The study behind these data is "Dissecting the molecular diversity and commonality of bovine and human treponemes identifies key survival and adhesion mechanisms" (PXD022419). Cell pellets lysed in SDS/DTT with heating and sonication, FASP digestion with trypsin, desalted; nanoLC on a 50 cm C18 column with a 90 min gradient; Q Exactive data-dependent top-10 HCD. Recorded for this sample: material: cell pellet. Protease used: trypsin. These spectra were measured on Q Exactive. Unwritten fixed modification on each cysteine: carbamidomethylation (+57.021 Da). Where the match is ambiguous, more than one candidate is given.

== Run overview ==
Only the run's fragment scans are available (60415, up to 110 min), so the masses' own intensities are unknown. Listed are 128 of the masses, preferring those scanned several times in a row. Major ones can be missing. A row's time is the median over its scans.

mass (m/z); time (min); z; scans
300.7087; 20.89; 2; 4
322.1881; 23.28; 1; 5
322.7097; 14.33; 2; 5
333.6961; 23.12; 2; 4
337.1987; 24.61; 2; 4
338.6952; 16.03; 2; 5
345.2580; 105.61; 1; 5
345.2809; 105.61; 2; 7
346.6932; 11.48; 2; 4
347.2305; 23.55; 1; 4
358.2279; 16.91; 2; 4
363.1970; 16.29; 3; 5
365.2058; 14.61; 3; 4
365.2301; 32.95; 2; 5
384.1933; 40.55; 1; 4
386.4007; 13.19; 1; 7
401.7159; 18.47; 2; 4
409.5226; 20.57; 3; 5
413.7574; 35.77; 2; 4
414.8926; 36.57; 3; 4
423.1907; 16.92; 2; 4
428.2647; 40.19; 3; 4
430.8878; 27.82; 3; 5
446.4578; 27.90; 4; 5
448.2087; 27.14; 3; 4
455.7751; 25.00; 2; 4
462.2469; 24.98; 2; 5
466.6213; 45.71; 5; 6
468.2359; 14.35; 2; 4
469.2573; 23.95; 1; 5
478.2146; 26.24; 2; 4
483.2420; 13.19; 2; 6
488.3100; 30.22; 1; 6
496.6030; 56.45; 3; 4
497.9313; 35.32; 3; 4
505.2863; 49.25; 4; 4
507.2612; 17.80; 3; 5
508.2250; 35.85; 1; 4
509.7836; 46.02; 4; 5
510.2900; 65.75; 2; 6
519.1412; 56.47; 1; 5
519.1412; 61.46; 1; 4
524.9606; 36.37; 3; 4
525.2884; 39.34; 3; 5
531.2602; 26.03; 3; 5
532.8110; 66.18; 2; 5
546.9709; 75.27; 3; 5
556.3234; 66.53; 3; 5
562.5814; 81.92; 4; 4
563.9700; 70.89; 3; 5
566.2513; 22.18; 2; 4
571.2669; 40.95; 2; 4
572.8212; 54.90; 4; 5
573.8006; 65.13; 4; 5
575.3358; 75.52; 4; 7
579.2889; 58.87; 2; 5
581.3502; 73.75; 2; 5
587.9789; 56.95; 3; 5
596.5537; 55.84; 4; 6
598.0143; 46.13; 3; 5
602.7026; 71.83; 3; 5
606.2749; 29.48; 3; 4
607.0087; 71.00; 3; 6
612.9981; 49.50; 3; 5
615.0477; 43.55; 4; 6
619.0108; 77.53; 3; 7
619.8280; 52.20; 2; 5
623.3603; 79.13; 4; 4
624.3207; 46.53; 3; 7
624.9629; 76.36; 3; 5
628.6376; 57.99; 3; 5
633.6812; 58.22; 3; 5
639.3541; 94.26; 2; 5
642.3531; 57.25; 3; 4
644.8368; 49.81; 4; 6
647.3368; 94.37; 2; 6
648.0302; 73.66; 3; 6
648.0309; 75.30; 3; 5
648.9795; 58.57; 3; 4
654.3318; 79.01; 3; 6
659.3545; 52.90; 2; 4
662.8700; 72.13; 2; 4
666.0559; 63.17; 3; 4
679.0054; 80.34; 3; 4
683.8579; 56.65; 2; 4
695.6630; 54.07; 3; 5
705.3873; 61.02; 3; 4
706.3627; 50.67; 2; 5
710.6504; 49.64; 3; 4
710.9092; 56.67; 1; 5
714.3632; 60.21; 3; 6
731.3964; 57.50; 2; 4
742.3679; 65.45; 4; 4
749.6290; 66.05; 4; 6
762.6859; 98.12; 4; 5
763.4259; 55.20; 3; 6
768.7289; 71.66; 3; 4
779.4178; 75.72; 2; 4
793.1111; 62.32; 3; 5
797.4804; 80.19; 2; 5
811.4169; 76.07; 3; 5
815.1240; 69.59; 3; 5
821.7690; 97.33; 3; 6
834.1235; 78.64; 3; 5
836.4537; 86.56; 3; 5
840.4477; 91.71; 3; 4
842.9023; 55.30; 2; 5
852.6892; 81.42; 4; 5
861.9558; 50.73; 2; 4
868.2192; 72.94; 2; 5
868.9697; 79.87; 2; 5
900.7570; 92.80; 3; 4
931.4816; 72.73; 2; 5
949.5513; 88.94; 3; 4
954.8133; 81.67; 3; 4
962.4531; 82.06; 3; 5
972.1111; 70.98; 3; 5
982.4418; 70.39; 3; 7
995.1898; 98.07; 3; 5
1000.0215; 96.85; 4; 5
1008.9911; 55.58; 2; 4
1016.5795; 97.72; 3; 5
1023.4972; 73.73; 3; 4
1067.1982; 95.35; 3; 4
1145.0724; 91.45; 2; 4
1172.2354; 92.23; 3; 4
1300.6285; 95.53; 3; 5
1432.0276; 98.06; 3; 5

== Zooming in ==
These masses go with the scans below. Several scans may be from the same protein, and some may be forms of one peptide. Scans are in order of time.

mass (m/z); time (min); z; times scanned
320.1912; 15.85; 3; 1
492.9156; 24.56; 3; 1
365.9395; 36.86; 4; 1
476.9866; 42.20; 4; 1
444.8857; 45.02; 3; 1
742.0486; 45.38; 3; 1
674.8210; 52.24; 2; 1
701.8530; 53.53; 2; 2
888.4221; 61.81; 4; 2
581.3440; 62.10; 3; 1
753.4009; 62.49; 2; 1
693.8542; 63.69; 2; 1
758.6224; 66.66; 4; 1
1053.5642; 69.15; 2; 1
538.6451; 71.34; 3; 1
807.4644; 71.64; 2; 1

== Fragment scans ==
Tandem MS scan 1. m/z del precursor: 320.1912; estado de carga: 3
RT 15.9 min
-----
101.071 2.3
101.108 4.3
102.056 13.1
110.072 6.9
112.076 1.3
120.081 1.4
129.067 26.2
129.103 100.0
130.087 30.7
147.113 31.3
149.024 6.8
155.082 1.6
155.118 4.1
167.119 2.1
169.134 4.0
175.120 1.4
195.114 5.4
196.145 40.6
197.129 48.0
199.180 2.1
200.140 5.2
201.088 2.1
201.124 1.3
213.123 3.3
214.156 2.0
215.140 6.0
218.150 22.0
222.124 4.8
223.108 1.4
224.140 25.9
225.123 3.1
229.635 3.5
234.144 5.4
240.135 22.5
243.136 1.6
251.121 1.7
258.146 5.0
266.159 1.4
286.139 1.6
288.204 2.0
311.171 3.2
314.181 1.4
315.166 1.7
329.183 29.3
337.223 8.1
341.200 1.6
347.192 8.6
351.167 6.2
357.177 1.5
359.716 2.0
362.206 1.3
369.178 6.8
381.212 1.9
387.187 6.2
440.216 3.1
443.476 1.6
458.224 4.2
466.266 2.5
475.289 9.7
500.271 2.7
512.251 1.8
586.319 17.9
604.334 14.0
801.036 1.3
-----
Rank 1: QIIEKEAK
Reliability: firm, 99%
From: Pyruvate:ferredoxin (Flavodoxin) oxidoreductase (nifJ, A0AAE6IT83, Treponema phagedenis)
Matched peaks: 147.11 is y1; 218.15 is y2; 347.19 is y3; 475.29 is y4; 604.33 is y5; 129.10 is y1-H2O; 130.09 is y1-NH3; 200.14 is y2-H2O; 201.12 is y2-NH3; 329.18 is y3-H2O; 229.64 is y4-NH3++; 586.32 is y5-H2O; 224.14 is b2-H2O; 225.12 is b2-NH3; 337.22 is b3-H2O; 466.27 is b4-H2O; 362.21 is b6-H2O++; 101.07 is a1; 214.16 is a2; 369.18 is int. EKE-H2O; 387.19 is int. EKE; 458.22 is int. EKEA; 500.27 is int. IEKE; 101.11 is Imm-K; 102.06 is Imm-E

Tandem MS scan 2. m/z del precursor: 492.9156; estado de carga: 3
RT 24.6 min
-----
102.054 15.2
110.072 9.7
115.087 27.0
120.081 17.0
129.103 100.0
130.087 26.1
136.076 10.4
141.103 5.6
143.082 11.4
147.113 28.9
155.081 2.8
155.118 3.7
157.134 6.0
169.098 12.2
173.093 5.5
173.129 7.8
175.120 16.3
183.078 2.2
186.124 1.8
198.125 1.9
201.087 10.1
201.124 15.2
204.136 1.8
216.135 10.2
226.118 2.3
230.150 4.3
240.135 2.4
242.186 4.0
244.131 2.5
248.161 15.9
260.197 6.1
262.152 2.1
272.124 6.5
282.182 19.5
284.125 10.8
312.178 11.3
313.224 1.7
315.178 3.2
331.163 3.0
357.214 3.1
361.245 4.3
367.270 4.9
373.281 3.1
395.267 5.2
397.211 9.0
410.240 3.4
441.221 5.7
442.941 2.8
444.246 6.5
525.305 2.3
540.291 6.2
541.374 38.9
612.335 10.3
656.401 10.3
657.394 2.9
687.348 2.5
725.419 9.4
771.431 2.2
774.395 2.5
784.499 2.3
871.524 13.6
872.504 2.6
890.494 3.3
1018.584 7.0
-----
Rank 1: KAINM[Oxidation]ESFVEHR
Reliability: good, 90%
From: Pyruvate:ferredoxin (Flavodoxin) oxidoreductase (nifJ, A0AAE6IT83, Treponema phagedenis)
Matched peaks: 175.12 is y1; 312.18 is y2; 441.22 is y3; 540.29 is y4; 687.35 is y5; 774.40 is y6; 313.22 is b3; 410.24 is b4-NH3; 102.05 is Imm-E; 110.07 is Imm-H; 120.08 is Imm-F
Likely also present: ISKDPALIK, charge 2, m/z 492.81; its peaks: 147.11 is y1; 201.12 is b2; 260.20 is y2; 373.28 is y3; 444.25 is b4; 541.37 is y5; 612.34 is b6; 656.40 is y6; 725.42 is b7; 784.50 is y7; 871.52 is y8

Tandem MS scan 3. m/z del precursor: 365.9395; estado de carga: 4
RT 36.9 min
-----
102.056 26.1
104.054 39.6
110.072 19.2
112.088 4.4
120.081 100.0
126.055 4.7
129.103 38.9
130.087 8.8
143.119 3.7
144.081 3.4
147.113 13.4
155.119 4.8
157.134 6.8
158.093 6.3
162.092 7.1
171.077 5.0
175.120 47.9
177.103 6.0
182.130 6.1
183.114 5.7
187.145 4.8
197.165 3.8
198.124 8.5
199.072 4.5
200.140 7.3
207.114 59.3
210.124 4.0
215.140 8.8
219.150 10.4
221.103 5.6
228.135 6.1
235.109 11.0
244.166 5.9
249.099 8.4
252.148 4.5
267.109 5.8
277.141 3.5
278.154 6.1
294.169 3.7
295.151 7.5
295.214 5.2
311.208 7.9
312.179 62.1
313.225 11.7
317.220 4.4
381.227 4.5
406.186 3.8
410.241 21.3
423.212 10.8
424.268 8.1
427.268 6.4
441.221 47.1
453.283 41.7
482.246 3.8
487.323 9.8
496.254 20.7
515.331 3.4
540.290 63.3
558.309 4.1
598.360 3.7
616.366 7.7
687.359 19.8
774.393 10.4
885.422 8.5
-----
Against scan 2, this peptide measures about 16.00 Da lighter. Recurring here: that scan's b3, y1, y2, y3 and y4.
Rank 1: KAINMESFVEHR
Reliability: firm, 99%
From: Pyruvate:ferredoxin (Flavodoxin) oxidoreductase (nifJ, A0AAE6IT83, Treponema phagedenis)
Matched peaks: 175.12 is y1; 312.18 is y2; 441.22 is y3; 540.29 is y4; 200.14 is b2; 313.23 is b3; 427.27 is b4; 558.31 is b5; 687.36 is b6; 158.09 is y1-NH3; 294.17 is y2-H2O; 295.15 is y2-NH3; 423.21 is y3-H2O; 885.42 is y7-H2O; 182.13 is b2-H2O; 183.11 is b2-NH3; 295.21 is b3-H2O; 410.24 is b4-NH3; 207.11 is int. SF-CO; 228.14 is int. IN; 235.11 is int. SF; 249.10 is int. EH-H2O; 267.11 is int. EH; 102.06 is Imm-E; 104.05 is Imm-M; 110.07 is Imm-H; 112.09 is Imm-R-NH3; 120.08 is Imm-F

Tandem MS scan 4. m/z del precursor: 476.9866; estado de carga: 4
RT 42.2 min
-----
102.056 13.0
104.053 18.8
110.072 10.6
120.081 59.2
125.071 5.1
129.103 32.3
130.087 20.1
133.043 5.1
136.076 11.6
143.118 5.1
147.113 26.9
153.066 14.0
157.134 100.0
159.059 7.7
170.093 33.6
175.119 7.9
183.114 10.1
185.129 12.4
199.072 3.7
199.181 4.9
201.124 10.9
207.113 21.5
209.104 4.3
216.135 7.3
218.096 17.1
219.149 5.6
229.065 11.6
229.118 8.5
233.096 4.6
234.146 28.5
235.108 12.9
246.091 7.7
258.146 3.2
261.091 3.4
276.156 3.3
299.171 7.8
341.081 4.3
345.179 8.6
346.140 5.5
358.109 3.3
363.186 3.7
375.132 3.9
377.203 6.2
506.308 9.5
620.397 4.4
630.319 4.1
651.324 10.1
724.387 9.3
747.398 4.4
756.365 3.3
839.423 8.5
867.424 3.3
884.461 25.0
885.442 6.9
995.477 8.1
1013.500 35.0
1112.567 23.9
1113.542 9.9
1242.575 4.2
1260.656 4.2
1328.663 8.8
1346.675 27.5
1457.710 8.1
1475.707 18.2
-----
Rank 1: AINMESFVEHREVESK
Reliability: firm, 99%
From: Pyruvate:ferredoxin (Flavodoxin) oxidoreductase (nifJ, A0AAE6IT83, Treponema phagedenis)
Matched peaks: 147.11 is y1; 234.15 is y2; 363.19 is y3; 747.40 is y6; 884.46 is y7; 1013.50 is y8; 1112.57 is y9; 630.32 is y10++; 1346.68 is y11; 1475.71 is y12; 185.13 is b2; 299.17 is b3; 129.10 is y1-H2O; 130.09 is y1-NH3; 216.14 is y2-H2O; 345.18 is y3-H2O; 867.42 is y7-NH3; 995.48 is y8-H2O; 1328.66 is y11-H2O; 1457.71 is y12-H2O; 157.13 is a2; 201.12 is int. VE-CO; 207.11 is int. SF-CO; 218.10 is int. NM-CO; 229.12 is int. VE; 233.10 is int. ME-CO; 235.11 is int. SF; 246.09 is int. NM; 261.09 is int. ME; 375.13 is int. NME; 102.06 is Imm-E; 104.05 is Imm-M; 110.07 is Imm-H; 120.08 is Imm-F

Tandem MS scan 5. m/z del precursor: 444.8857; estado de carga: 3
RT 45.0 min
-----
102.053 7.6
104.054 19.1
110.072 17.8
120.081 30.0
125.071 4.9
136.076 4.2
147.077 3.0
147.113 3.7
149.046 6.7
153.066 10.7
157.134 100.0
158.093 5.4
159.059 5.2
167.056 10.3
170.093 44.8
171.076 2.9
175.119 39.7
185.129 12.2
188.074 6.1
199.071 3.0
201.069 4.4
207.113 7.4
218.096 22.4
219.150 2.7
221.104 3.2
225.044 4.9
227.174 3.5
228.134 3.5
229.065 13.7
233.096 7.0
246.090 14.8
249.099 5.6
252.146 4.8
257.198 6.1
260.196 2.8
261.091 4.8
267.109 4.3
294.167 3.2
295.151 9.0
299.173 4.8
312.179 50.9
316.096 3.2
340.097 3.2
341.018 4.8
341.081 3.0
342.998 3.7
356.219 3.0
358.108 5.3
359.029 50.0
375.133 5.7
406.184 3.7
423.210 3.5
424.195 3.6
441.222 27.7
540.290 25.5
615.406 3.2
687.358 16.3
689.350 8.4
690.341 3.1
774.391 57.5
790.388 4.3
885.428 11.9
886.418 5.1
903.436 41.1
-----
Compared with scan 3, this peptide measures about 128.09 Da lighter. Shared peaks include scan 3's y1, y2, y3 and y4. Shifted by that mass: that scan's b3 to 185.13 (b2 here), b4 to 299.17 (b3 here).
Rank 1: AINMESFVEHR
Reliability: firm, 99%
From: Pyruvate:ferredoxin (Flavodoxin) oxidoreductase (nifJ, A0AAE6IT83, Treponema phagedenis)
Matched peaks: 175.12 is y1; 312.18 is y2; 441.22 is y3; 540.29 is y4; 687.36 is y5; 774.39 is y6; 903.44 is y7; 185.13 is b2; 299.17 is b3; 158.09 is y1-NH3; 294.17 is y2-H2O; 295.15 is y2-NH3; 423.21 is y3-H2O; 424.20 is y3-NH3; 885.43 is y7-H2O; 157.13 is a2; 218.10 is int. NM-CO; 228.13 is int. IN; 233.10 is int. ME-CO; 246.09 is int. NM; 249.10 is int. EH-H2O; 261.09 is int. ME; 267.11 is int. EH; 375.13 is int. NME; 104.05 is Imm-M; 110.07 is Imm-H; 120.08 is Imm-F

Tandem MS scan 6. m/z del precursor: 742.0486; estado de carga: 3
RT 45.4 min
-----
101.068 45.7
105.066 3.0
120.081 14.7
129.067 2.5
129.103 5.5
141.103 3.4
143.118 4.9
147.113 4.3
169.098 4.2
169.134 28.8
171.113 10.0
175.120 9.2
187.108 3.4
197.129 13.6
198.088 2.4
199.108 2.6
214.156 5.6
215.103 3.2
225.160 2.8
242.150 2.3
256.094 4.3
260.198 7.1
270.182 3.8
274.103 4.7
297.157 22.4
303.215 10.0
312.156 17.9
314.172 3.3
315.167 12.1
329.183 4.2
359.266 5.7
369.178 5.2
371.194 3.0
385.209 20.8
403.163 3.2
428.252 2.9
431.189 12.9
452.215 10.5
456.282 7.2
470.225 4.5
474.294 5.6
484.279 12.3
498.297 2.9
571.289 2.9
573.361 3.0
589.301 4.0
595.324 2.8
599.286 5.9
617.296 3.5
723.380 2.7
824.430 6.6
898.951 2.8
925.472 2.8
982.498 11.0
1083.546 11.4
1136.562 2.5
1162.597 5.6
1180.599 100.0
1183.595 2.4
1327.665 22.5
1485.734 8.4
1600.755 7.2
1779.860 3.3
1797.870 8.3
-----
Rank 1: VSQLPVDGTFPTGTTQYEKR
Reliability: firm, 99%
From: Pyruvate:ferredoxin (Flavodoxin) oxidoreductase (nifJ, A0AAE6IT83, Treponema phagedenis)
Matched peaks: 175.12 is y1; 303.22 is y2; 595.32 is y4; 723.38 is y5; 824.43 is y6; 925.47 is y7; 982.50 is y8; 1083.55 is y9; 1180.60 is y10; 1327.67 is y11; 1485.73 is y13; 1600.76 is y14; 898.95 is y16++; 187.11 is b2; 315.17 is b3; 428.25 is b4; 1162.60 is y10-H2O; 1779.86 is y16-NH3; 169.10 is b2-H2O; 297.16 is b3-H2O; 169.13 is int. PV-CO; 171.11 is int. PT-CO; 197.13 is int. PV; 199.11 is int. PT; 214.16 is int. QL-CO; 215.10 is int. VD; 242.15 is int. QL; 256.09 is int. DGT-H2O; 274.10 is int. DGT; 312.16 is int. PVD; 329.18 is int. SQL; 369.18 is int. PVDG; 470.23 is int. PVDGT; 617.30 is int. PVDGTF; 120.08 is Imm-F

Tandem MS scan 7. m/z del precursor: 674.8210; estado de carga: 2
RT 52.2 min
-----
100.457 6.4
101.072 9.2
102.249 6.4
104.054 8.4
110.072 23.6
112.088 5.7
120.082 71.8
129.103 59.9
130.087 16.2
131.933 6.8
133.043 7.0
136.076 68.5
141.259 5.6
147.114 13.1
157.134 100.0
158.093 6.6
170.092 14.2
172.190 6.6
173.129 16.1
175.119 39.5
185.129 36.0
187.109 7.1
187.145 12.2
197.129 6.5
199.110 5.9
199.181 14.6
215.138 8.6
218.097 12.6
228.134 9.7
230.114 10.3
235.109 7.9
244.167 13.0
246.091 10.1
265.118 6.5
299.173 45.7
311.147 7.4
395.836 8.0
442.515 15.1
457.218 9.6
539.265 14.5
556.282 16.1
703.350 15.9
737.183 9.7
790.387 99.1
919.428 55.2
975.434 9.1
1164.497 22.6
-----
Relative to scan 5, this peptide measures about 15.99 Da heavier. Shared peaks include scan 5's b2, b3 and y1. Moved by the same mass: scan 5's y3 to 457.22, y4 to 556.28, y5 to 703.35, y6 to 790.39, y7 to 919.43.
Rank 1: AINMESFVEH[Oxidation]R
Reliability: fair, 75%
Alternative assignments: other [speculative, 25%]
From: Pyruvate:ferredoxin (Flavodoxin) oxidoreductase (nifJ, A0AAE6IT83, Treponema phagedenis), if the peptide is right
Matched peaks: 175.12 is y1; 457.22 is y3; 556.28 is y4; 703.35 is y5; 790.39 is y6; 919.43 is y7; 1164.50 is y9; 185.13 is b2; 299.17 is b3; 158.09 is y1-NH3; 311.15 is y2-NH3; 539.27 is y4-NH3; 157.13 is a2; 218.10 is int. NM-CO; 228.13 is int. IN; 235.11 is int. SF; 246.09 is int. NM; 104.05 is Imm-M; 110.07 is Imm-H; 112.09 is Imm-R-NH3; 120.08 is Imm-F

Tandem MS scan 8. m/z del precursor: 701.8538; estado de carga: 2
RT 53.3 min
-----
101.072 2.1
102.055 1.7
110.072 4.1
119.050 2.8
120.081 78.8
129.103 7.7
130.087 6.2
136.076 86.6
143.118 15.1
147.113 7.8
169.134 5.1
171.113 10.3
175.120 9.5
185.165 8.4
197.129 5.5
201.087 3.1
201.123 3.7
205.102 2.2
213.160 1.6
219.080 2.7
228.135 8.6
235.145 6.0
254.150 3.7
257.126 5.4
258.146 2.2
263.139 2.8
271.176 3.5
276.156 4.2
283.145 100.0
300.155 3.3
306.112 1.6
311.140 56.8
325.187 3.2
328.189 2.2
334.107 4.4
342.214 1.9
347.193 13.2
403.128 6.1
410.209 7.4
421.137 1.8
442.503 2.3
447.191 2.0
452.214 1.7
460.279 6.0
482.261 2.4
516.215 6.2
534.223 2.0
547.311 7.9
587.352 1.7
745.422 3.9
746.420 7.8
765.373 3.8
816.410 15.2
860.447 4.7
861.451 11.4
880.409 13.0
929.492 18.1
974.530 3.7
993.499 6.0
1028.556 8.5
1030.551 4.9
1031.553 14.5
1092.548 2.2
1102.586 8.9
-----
Rank 1: FYVIDAM[Oxidation]SIAEK
Reliability: firm, 99%
From: Pyruvate:ferredoxin (Flavodoxin) oxidoreductase (nifJ, A0AAE6IT83, Treponema phagedenis)
Matched peaks: 147.11 is y1; 276.16 is y2; 347.19 is y3; 460.28 is y4; 547.31 is y5; 880.41 is y8; 993.50 is y9; 311.14 is b2; 410.21 is b3; 129.10 is y1-H2O; 130.09 is y1-NH3; 258.15 is y2-H2O; 816.41 is y8-CH4SO; 929.49 is y9-CH4SO; 283.15 is a2; 185.17 is int. VI-CO; 201.09 is int. AE; 201.12 is int. SI; 213.16 is int. VI; 219.08 is int. AM[Oxidation]; 235.15 is int. YV-CO; 263.14 is int. YV; 300.16 is int. IDA; 306.11 is int. AM[Oxidation]S; 328.19 is int. VID; 334.11 is int. DAM[Oxidation]; 421.14 is int. DAM[Oxidation]S; 447.19 is int. IDAM[Oxidation]; 102.06 is Imm-E; 120.08 is Imm-F; 136.08 is Imm-Y
Likely also present: GLGAAGIDSAAELVR, charge 2, m/z 700.38; its peaks: 171.11 is b2; 175.12 is y1; 228.14 is b3; 587.35 is y5; 745.42 is y7; 860.45 is y8; 1030.55 is y10

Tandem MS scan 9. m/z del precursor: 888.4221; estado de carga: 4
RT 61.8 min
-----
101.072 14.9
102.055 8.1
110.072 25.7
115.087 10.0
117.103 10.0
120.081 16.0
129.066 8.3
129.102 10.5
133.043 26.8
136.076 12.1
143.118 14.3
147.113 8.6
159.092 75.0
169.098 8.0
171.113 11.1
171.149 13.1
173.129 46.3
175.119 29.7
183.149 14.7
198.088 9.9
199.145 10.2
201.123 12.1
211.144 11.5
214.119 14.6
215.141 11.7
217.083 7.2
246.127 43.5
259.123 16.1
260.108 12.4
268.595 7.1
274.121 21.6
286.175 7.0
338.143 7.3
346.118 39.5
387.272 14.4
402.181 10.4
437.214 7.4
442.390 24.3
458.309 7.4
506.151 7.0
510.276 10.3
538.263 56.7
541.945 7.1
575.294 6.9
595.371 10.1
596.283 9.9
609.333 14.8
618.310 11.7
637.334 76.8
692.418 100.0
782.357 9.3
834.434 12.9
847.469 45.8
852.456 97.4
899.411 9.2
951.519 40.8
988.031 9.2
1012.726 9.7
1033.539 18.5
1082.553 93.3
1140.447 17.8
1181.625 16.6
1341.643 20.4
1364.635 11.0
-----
Rank 1: SIAEHVPIWDSEVCIQCGQCVMVCPHAVIR
Reliability: firm, 99%
From: Pyruvate:ferredoxin (Flavodoxin) oxidoreductase (nifJ, A0AAE6IT83, Treponema phagedenis)
Matched peaks: 175.12 is y1; 387.27 is y3; 458.31 is y4; 595.37 is y5; 692.42 is y6; 852.46 is y7; 951.52 is y8; 1082.55 is y9; 1181.63 is y10; 1341.64 is y11; 201.12 is b2; 538.26 is b5; 637.33 is b6; 847.47 is b8; 1033.54 is b9; 618.31 is b11++; 1364.64 is b12; 899.41 is y15-NH3++; 173.13 is a2; 609.33 is a6; 143.12 is int. AV-CO; 171.11 is int. AV; 183.15 is int. PI-CO; 211.14 is int. PI; 217.08 is int. SE; 246.13 is int. CI-CO; 260.11 is int. VC; 274.12 is int. CI; 346.12 is int. QCG; 402.18 is int. CIQ; 437.21 is int. AEHV; 506.15 is int. CGQC; 101.07 is Imm-Q; 102.06 is Imm-E; 110.07 is Imm-H; 133.04 is Imm-C(cam); 159.09 is Imm-W

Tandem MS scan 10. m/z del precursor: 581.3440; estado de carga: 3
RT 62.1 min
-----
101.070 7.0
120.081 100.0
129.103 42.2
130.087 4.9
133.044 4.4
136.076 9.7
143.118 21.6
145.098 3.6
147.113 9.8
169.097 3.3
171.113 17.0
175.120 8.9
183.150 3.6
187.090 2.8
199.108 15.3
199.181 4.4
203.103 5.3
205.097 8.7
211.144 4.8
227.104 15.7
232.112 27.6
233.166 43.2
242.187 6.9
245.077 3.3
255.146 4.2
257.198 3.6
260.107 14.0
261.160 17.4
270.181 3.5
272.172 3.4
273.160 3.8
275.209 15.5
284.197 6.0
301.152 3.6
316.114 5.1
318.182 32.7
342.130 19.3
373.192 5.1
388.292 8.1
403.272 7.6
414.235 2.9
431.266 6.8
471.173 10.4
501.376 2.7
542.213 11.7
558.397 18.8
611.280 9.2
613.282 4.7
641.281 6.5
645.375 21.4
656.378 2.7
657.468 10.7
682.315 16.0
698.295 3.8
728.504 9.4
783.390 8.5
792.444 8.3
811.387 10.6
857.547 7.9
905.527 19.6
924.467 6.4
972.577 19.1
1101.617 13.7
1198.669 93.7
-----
Rank 1: IFGILPEDEAVGLIKK
Reliability: firm, 99%
From: Pyruvate:ferredoxin (Flavodoxin) oxidoreductase (nifJ, A0AAE6IT83, Treponema phagedenis)
Matched peaks: 147.11 is y1; 275.21 is y2; 388.29 is y3; 501.38 is y4; 558.40 is y5; 657.47 is y6; 728.50 is y7; 857.55 is y8; 972.58 is y9; 1101.62 is y10; 1198.67 is y11; 656.38 is y12++; 261.16 is b2; 318.18 is b3; 431.27 is b4; 129.10 is y1-H2O; 130.09 is y1-NH3; 257.20 is y2-H2O; 233.17 is a2; 403.27 is a4; 143.12 is int. GI-CO; 171.11 is int. GI; 183.15 is int. LP-CO; 199.11 is int. PE-CO; 205.10 is int. FG; 211.14 is int. LP; 227.10 is int. PE; 242.19 is int. IK; 245.08 is int. ED; 270.18 is int. VGL; 284.20 is int. GIL; 316.11 is int. DEA; 342.13 is int. PED; 471.17 is int. PEDE; 542.21 is int. PEDEA; 641.28 is int. PEDEAV; 120.08 is Imm-F

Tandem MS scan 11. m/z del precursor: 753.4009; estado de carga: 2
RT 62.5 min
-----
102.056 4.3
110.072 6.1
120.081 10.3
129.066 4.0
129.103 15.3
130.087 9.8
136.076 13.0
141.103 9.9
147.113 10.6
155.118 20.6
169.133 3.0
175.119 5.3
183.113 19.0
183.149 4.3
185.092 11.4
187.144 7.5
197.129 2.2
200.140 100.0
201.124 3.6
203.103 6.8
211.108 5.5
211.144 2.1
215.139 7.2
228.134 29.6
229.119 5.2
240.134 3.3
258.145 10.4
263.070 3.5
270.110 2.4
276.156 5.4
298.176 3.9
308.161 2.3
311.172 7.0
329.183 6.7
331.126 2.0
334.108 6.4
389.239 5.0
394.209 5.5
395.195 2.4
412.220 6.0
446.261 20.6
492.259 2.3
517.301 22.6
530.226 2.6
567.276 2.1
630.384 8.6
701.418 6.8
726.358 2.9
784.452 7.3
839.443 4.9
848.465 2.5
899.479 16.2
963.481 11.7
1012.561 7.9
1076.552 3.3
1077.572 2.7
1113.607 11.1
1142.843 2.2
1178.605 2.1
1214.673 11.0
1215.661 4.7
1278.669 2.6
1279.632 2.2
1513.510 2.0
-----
Rank 1: NITTIDM[Oxidation]ALAGLEK
Reliability: firm, 99%
From: Pyruvate:ferredoxin (Flavodoxin) oxidoreductase (nifJ, A0AAE6IT83, Treponema phagedenis)
Matched peaks: 147.11 is y1; 276.16 is y2; 389.24 is y3; 446.26 is y4; 517.30 is y5; 630.38 is y6; 701.42 is y7; 848.47 is y8; 963.48 is y9; 1278.67 is y12; 228.13 is b2; 329.18 is b3; 129.10 is y1-H2O; 130.09 is y1-NH3; 258.15 is y2-H2O; 899.48 is y9-CH4SO; 211.11 is b2-NH3; 311.17 is b3-H2O; 412.22 is b4-H2O; 200.14 is a2; 129.07 is int. AG; 185.09 is int. TT-H2O; 187.14 is int. IT-CO; 197.13 is int. IT-H2O; 201.12 is int. ID-CO; 203.10 is int. TT; 215.14 is int. IT; 229.12 is int. ID; 263.07 is int. DM[Oxidation]; 334.11 is int. DM[Oxidation]A; 102.06 is Imm-E

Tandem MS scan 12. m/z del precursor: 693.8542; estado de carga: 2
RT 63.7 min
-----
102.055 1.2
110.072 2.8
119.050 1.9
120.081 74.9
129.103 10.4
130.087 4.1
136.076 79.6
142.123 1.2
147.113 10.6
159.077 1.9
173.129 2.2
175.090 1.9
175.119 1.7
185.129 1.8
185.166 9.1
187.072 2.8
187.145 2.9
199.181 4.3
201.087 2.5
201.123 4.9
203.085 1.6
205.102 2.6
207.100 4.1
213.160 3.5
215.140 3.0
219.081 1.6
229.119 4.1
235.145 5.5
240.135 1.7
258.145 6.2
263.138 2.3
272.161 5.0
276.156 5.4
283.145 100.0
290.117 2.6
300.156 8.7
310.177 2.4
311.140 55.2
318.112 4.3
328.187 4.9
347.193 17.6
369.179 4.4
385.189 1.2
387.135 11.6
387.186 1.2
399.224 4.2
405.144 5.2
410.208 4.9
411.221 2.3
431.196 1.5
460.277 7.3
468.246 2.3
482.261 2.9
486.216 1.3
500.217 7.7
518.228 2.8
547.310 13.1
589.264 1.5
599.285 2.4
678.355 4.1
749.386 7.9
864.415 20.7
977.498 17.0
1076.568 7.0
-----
Compared with scan 8, this peptide measures about 16.00 Da lighter. Shared peaks include scan 8's b2, b3, y1, y2, y3, y4 and y5. Moved by the same mass: scan 8's y8 to 864.42, y9 to 977.50.
Rank 1: FYVIDAMSIAEK
Reliability: firm, 99%
From: Pyruvate:ferredoxin (Flavodoxin) oxidoreductase (nifJ, A0AAE6IT83, Treponema phagedenis)
Matched peaks: 147.11 is y1; 276.16 is y2; 347.19 is y3; 460.28 is y4; 547.31 is y5; 678.36 is y6; 749.39 is y7; 864.42 is y8; 977.50 is y9; 1076.57 is y10; 311.14 is b2; 410.21 is b3; 129.10 is y1-H2O; 130.09 is y1-NH3; 258.15 is y2-H2O; 283.15 is a2; 159.08 is int. DA-CO; 173.13 is int. SI-CO; 175.09 is int. AM-CO; 185.13 is int. IA; 185.17 is int. VI-CO; 187.07 is int. DA; 201.09 is int. AE; 201.12 is int. SI; 203.09 is int. AM; 213.16 is int. VI; 219.08 is int. MS; 229.12 is int. ID; 235.15 is int. YV-CO; 263.14 is int. YV; 272.16 is int. SIA; 290.12 is int. AMS; 300.16 is int. IDA; 318.11 is int. DAM; 328.19 is int. VID; 399.22 is int. VIDA; 405.14 is int. DAMS; 431.20 is int. IDAM; 102.06 is Imm-E; 120.08 is Imm-F; 136.08 is Imm-Y

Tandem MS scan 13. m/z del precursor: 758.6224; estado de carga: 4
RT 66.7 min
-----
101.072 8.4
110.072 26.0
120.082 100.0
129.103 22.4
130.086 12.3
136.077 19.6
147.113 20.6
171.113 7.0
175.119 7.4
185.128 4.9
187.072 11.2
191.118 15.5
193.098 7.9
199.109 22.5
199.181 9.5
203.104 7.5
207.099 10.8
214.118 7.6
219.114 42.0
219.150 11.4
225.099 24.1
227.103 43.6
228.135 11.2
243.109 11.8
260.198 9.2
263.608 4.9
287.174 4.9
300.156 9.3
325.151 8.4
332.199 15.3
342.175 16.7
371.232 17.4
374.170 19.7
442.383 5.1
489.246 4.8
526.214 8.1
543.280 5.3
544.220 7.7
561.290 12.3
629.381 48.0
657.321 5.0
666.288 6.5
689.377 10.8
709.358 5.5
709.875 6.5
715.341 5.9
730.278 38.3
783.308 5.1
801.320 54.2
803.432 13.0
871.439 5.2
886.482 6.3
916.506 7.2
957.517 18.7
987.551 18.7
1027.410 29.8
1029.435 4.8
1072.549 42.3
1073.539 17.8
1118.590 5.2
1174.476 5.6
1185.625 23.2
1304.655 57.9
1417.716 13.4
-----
Rank 1: HSAM[Oxidation]TADAPEFVQNVLGEMALNKGDELK
Reliability: firm, 99%
From: Pyruvate:ferredoxin (Flavodoxin) oxidoreductase (nifJ, A0AAE6IT83, Treponema phagedenis)
Matched peaks: 147.11 is y1; 260.20 is y2; 561.29 is y5; 689.38 is y6; 803.43 is y7; 916.51 is y8; 987.55 is y9; 1118.59 is y10; 1304.66 is y12; 225.10 is b2; 544.22 is b5; 730.28 is b7; 801.32 is b8; 1027.41 is b10; 1174.48 is b11; 129.10 is y1-H2O; 130.09 is y1-NH3; 371.23 is y3-H2O; 543.28 is y5-H2O; 871.44 is y16-NH3++; 526.21 is b5-H2O; 263.61 is b5-H2O++; 666.29 is b7-CH4SO; 783.31 is b8-H2O; 171.11 is int. LG; 185.13 is int. AL; 187.07 is int. AD; 199.11 is int. PE-CO; 214.12 is int. NV; 227.10 is int. PE; 228.14 is int. VQ; 243.11 is int. QN; 300.16 is int. LGE; 374.17 is int. PEF; 489.25 is int. FVQN; 715.34 is int. PEFVQN; 101.07 is Imm-Q; 110.07 is Imm-H; 120.08 is Imm-F
Likely also present: FALIDAEQPPFIR, charge 2, m/z 758.91; its peaks: 175.12 is y1; 219.11 is b2; 332.20 is b3; 629.38 is y5; 886.48 is y7; 957.52 is y8; 1072.55 is y9; 1185.63 is y10

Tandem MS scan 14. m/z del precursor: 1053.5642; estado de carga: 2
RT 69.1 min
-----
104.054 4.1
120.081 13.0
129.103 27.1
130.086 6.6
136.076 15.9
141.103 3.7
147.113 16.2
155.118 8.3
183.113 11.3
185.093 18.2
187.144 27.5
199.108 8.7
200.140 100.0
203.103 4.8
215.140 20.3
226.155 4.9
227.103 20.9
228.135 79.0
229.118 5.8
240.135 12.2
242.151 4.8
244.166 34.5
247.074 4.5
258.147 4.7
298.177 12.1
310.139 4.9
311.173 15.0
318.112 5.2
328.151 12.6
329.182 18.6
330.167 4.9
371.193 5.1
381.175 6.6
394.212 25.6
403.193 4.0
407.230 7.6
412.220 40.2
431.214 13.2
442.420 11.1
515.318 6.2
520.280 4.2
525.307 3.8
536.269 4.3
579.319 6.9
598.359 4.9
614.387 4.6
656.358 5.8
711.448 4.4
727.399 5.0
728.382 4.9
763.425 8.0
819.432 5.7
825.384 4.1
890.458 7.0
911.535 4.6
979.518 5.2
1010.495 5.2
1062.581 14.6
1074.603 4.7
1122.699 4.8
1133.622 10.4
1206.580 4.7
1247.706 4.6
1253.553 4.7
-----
Against scan 11, the neutral mass is about 600.33 Da heavier. Shared peaks include scan 11's b2, b3 and y1.
Rank 1: NITTIDMALAGLEKVEYPK
Reliability: firm, 99%
From: Pyruvate:ferredoxin (Flavodoxin) oxidoreductase (nifJ, A0AAE6IT83, Treponema phagedenis)
Matched peaks: 147.11 is y1; 244.17 is y2; 407.23 is y3; 536.27 is y4; 763.43 is y6; 1062.58 is y9; 1133.62 is y10; 228.14 is b2; 329.18 is b3; 129.10 is y1-H2O; 130.09 is y1-NH3; 226.16 is y2-H2O; 311.17 is b3-H2O; 412.22 is b4-H2O; 525.31 is b5-H2O; 727.40 is b14-H2O++; 200.14 is a2; 185.09 is int. TT-H2O; 187.14 is int. IT-CO; 203.10 is int. TT; 215.14 is int. IT; 229.12 is int. ID; 240.14 is int. EK-H2O; 242.15 is int. LAG; 247.07 is int. DM; 258.15 is int. EK; 318.11 is int. DMA; 330.17 is int. TID; 371.19 is int. AGLE; 431.21 is int. TTID; 104.05 is Imm-M; 136.08 is Imm-Y

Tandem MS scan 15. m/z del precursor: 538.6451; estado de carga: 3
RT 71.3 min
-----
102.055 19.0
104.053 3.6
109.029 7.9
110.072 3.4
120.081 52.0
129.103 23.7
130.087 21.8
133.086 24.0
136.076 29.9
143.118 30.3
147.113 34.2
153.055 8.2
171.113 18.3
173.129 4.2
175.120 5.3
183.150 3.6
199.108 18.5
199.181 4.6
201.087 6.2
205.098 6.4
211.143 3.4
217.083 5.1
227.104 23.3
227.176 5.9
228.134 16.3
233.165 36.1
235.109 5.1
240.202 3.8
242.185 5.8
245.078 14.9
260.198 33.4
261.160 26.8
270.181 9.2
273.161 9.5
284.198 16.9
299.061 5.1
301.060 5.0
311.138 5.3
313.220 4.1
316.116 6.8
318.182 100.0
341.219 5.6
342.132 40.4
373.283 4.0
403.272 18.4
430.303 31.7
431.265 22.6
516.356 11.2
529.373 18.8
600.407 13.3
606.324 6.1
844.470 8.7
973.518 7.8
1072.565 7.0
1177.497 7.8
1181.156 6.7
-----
Against scan 10, this peptide measures about 128.10 Da lighter. The peaks in common include scan 10's b2, b3, b4 and y1. Moved by the same mass: that scan's y3 to 260.20 (y2 here), y4 to 373.28 (y3 here), y5 to 430.30 (y4 here), y6 to 529.37 (y5 here), y7 to 600.41 (y6 here).
Rank 1: IFGILPEDEAVGLIK
Reliability: firm, 99%
From: Pyruvate:ferredoxin (Flavodoxin) oxidoreductase (nifJ, A0AAE6IT83, Treponema phagedenis)
Matched peaks: 147.11 is y1; 260.20 is y2; 373.28 is y3; 430.30 is y4; 529.37 is y5; 600.41 is y6; 844.47 is y8; 973.52 is y9; 261.16 is b2; 318.18 is b3; 431.27 is b4; 129.10 is y1-H2O; 130.09 is y1-NH3; 242.19 is y2-H2O; 233.17 is a2; 403.27 is a4; 143.12 is int. GI-CO; 171.11 is int. GI; 183.15 is int. LP-CO; 199.11 is int. PE-CO; 199.18 is int. IL-CO; 201.09 is int. EA; 205.10 is int. FG; 211.14 is int. LP; 217.08 is int. ED-CO; 227.10 is int. PE; 227.18 is int. IL; 228.13 is int. AVG; 245.08 is int. ED; 270.18 is int. VGL; 284.20 is int. GIL; 316.12 is int. DEA; 341.22 is int. AVGL; 342.13 is int. PED; 102.06 is Imm-E; 120.08 is Imm-F

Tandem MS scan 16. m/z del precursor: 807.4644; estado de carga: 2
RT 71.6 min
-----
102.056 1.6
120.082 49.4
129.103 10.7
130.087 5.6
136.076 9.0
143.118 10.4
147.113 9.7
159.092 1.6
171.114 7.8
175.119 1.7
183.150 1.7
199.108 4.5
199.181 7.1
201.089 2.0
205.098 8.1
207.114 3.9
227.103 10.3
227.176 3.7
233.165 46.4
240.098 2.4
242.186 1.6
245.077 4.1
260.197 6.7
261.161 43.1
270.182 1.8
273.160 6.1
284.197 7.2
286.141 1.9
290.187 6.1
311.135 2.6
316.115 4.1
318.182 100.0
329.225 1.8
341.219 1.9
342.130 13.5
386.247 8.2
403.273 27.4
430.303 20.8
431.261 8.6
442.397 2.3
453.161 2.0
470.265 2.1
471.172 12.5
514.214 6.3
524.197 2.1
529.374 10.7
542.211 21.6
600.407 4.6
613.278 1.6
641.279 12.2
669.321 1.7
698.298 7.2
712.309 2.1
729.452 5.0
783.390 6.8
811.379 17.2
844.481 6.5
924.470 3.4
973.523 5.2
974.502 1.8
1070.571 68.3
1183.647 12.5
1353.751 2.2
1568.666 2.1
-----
Same neutral mass as scan 15, in a different charge state and at about the same time. Shared peaks include that scan's b4, y1, y2, y4, y5, y6, y8 and y9.
Rank 1: IFGILPEDEAVGLIK
Reliability: firm, 99%
From: Pyruvate:ferredoxin (Flavodoxin) oxidoreductase (nifJ, A0AAE6IT83, Treponema phagedenis)
Matched peaks: 147.11 is y1; 260.20 is y2; 430.30 is y4; 529.37 is y5; 600.41 is y6; 729.45 is y7; 844.48 is y8; 973.52 is y9; 1070.57 is y10; 1183.65 is y11; 1353.75 is y13; 261.16 is b2; 318.18 is b3; 431.26 is b4; 129.10 is y1-H2O; 130.09 is y1-NH3; 242.19 is y2-H2O; 233.17 is a2; 290.19 is a3; 403.27 is a4; 143.12 is int. GI-CO; 171.11 is int. GI; 199.11 is int. PE-CO; 199.18 is int. IL-CO; 201.09 is int. EA; 205.10 is int. FG; 227.10 is int. PE; 227.18 is int. IL; 245.08 is int. ED; 270.18 is int. VGL; 284.20 is int. GIL; 316.12 is int. DEA; 341.22 is int. AVGL; 342.13 is int. PED; 471.17 is int. PEDE; 542.21 is int. PEDEA; 641.28 is int. PEDEAV; 102.06 is Imm-E; 120.08 is Imm-F

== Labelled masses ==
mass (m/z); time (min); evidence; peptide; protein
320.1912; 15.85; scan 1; QIIEKEAK; nifJ
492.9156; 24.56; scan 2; KAINM[Oxidation]ESFVEHR; nifJ
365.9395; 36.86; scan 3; KAINMESFVEHR; nifJ
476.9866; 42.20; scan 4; AINMESFVEHREVESK; nifJ
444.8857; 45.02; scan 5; AINMESFVEHR; nifJ
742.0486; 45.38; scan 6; VSQLPVDGTFPTGTTQYEKR; nifJ
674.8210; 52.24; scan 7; AINMESFVEH[Oxidation]R (uncertain); nifJ, if the peptide is right
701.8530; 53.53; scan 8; FYVIDAM[Oxidation]SIAEK; nifJ
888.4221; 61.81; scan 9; SIAEHVPIWDSEVCIQCGQCVMVCPHAVIR; nifJ
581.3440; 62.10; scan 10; IFGILPEDEAVGLIKK; nifJ
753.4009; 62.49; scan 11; NITTIDM[Oxidation]ALAGLEK; nifJ
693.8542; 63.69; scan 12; FYVIDAMSIAEK; nifJ
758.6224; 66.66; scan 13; HSAM[Oxidation]TADAPEFVQNVLGEMALNKGDELK; nifJ
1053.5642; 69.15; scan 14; NITTIDMALAGLEKVEYPK; nifJ
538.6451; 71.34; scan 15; IFGILPEDEAVGLIK; nifJ
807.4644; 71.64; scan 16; IFGILPEDEAVGLIK; nifJ

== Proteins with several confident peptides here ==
- Scans 1, 2, 3, 4, 5, 6, 8, 9, 10, 11, 12, 13, 14, 15 and 16: 12 peptides of Pyruvate:ferredoxin (Flavodoxin) oxidoreductase (nifJ, A0AAE6IT83, Treponema phagedenis). These scans cover residues 539-558, 576-591, 608-626, 635-712 and 773-789 of its 1184 residues. Scan 7 may belong here too.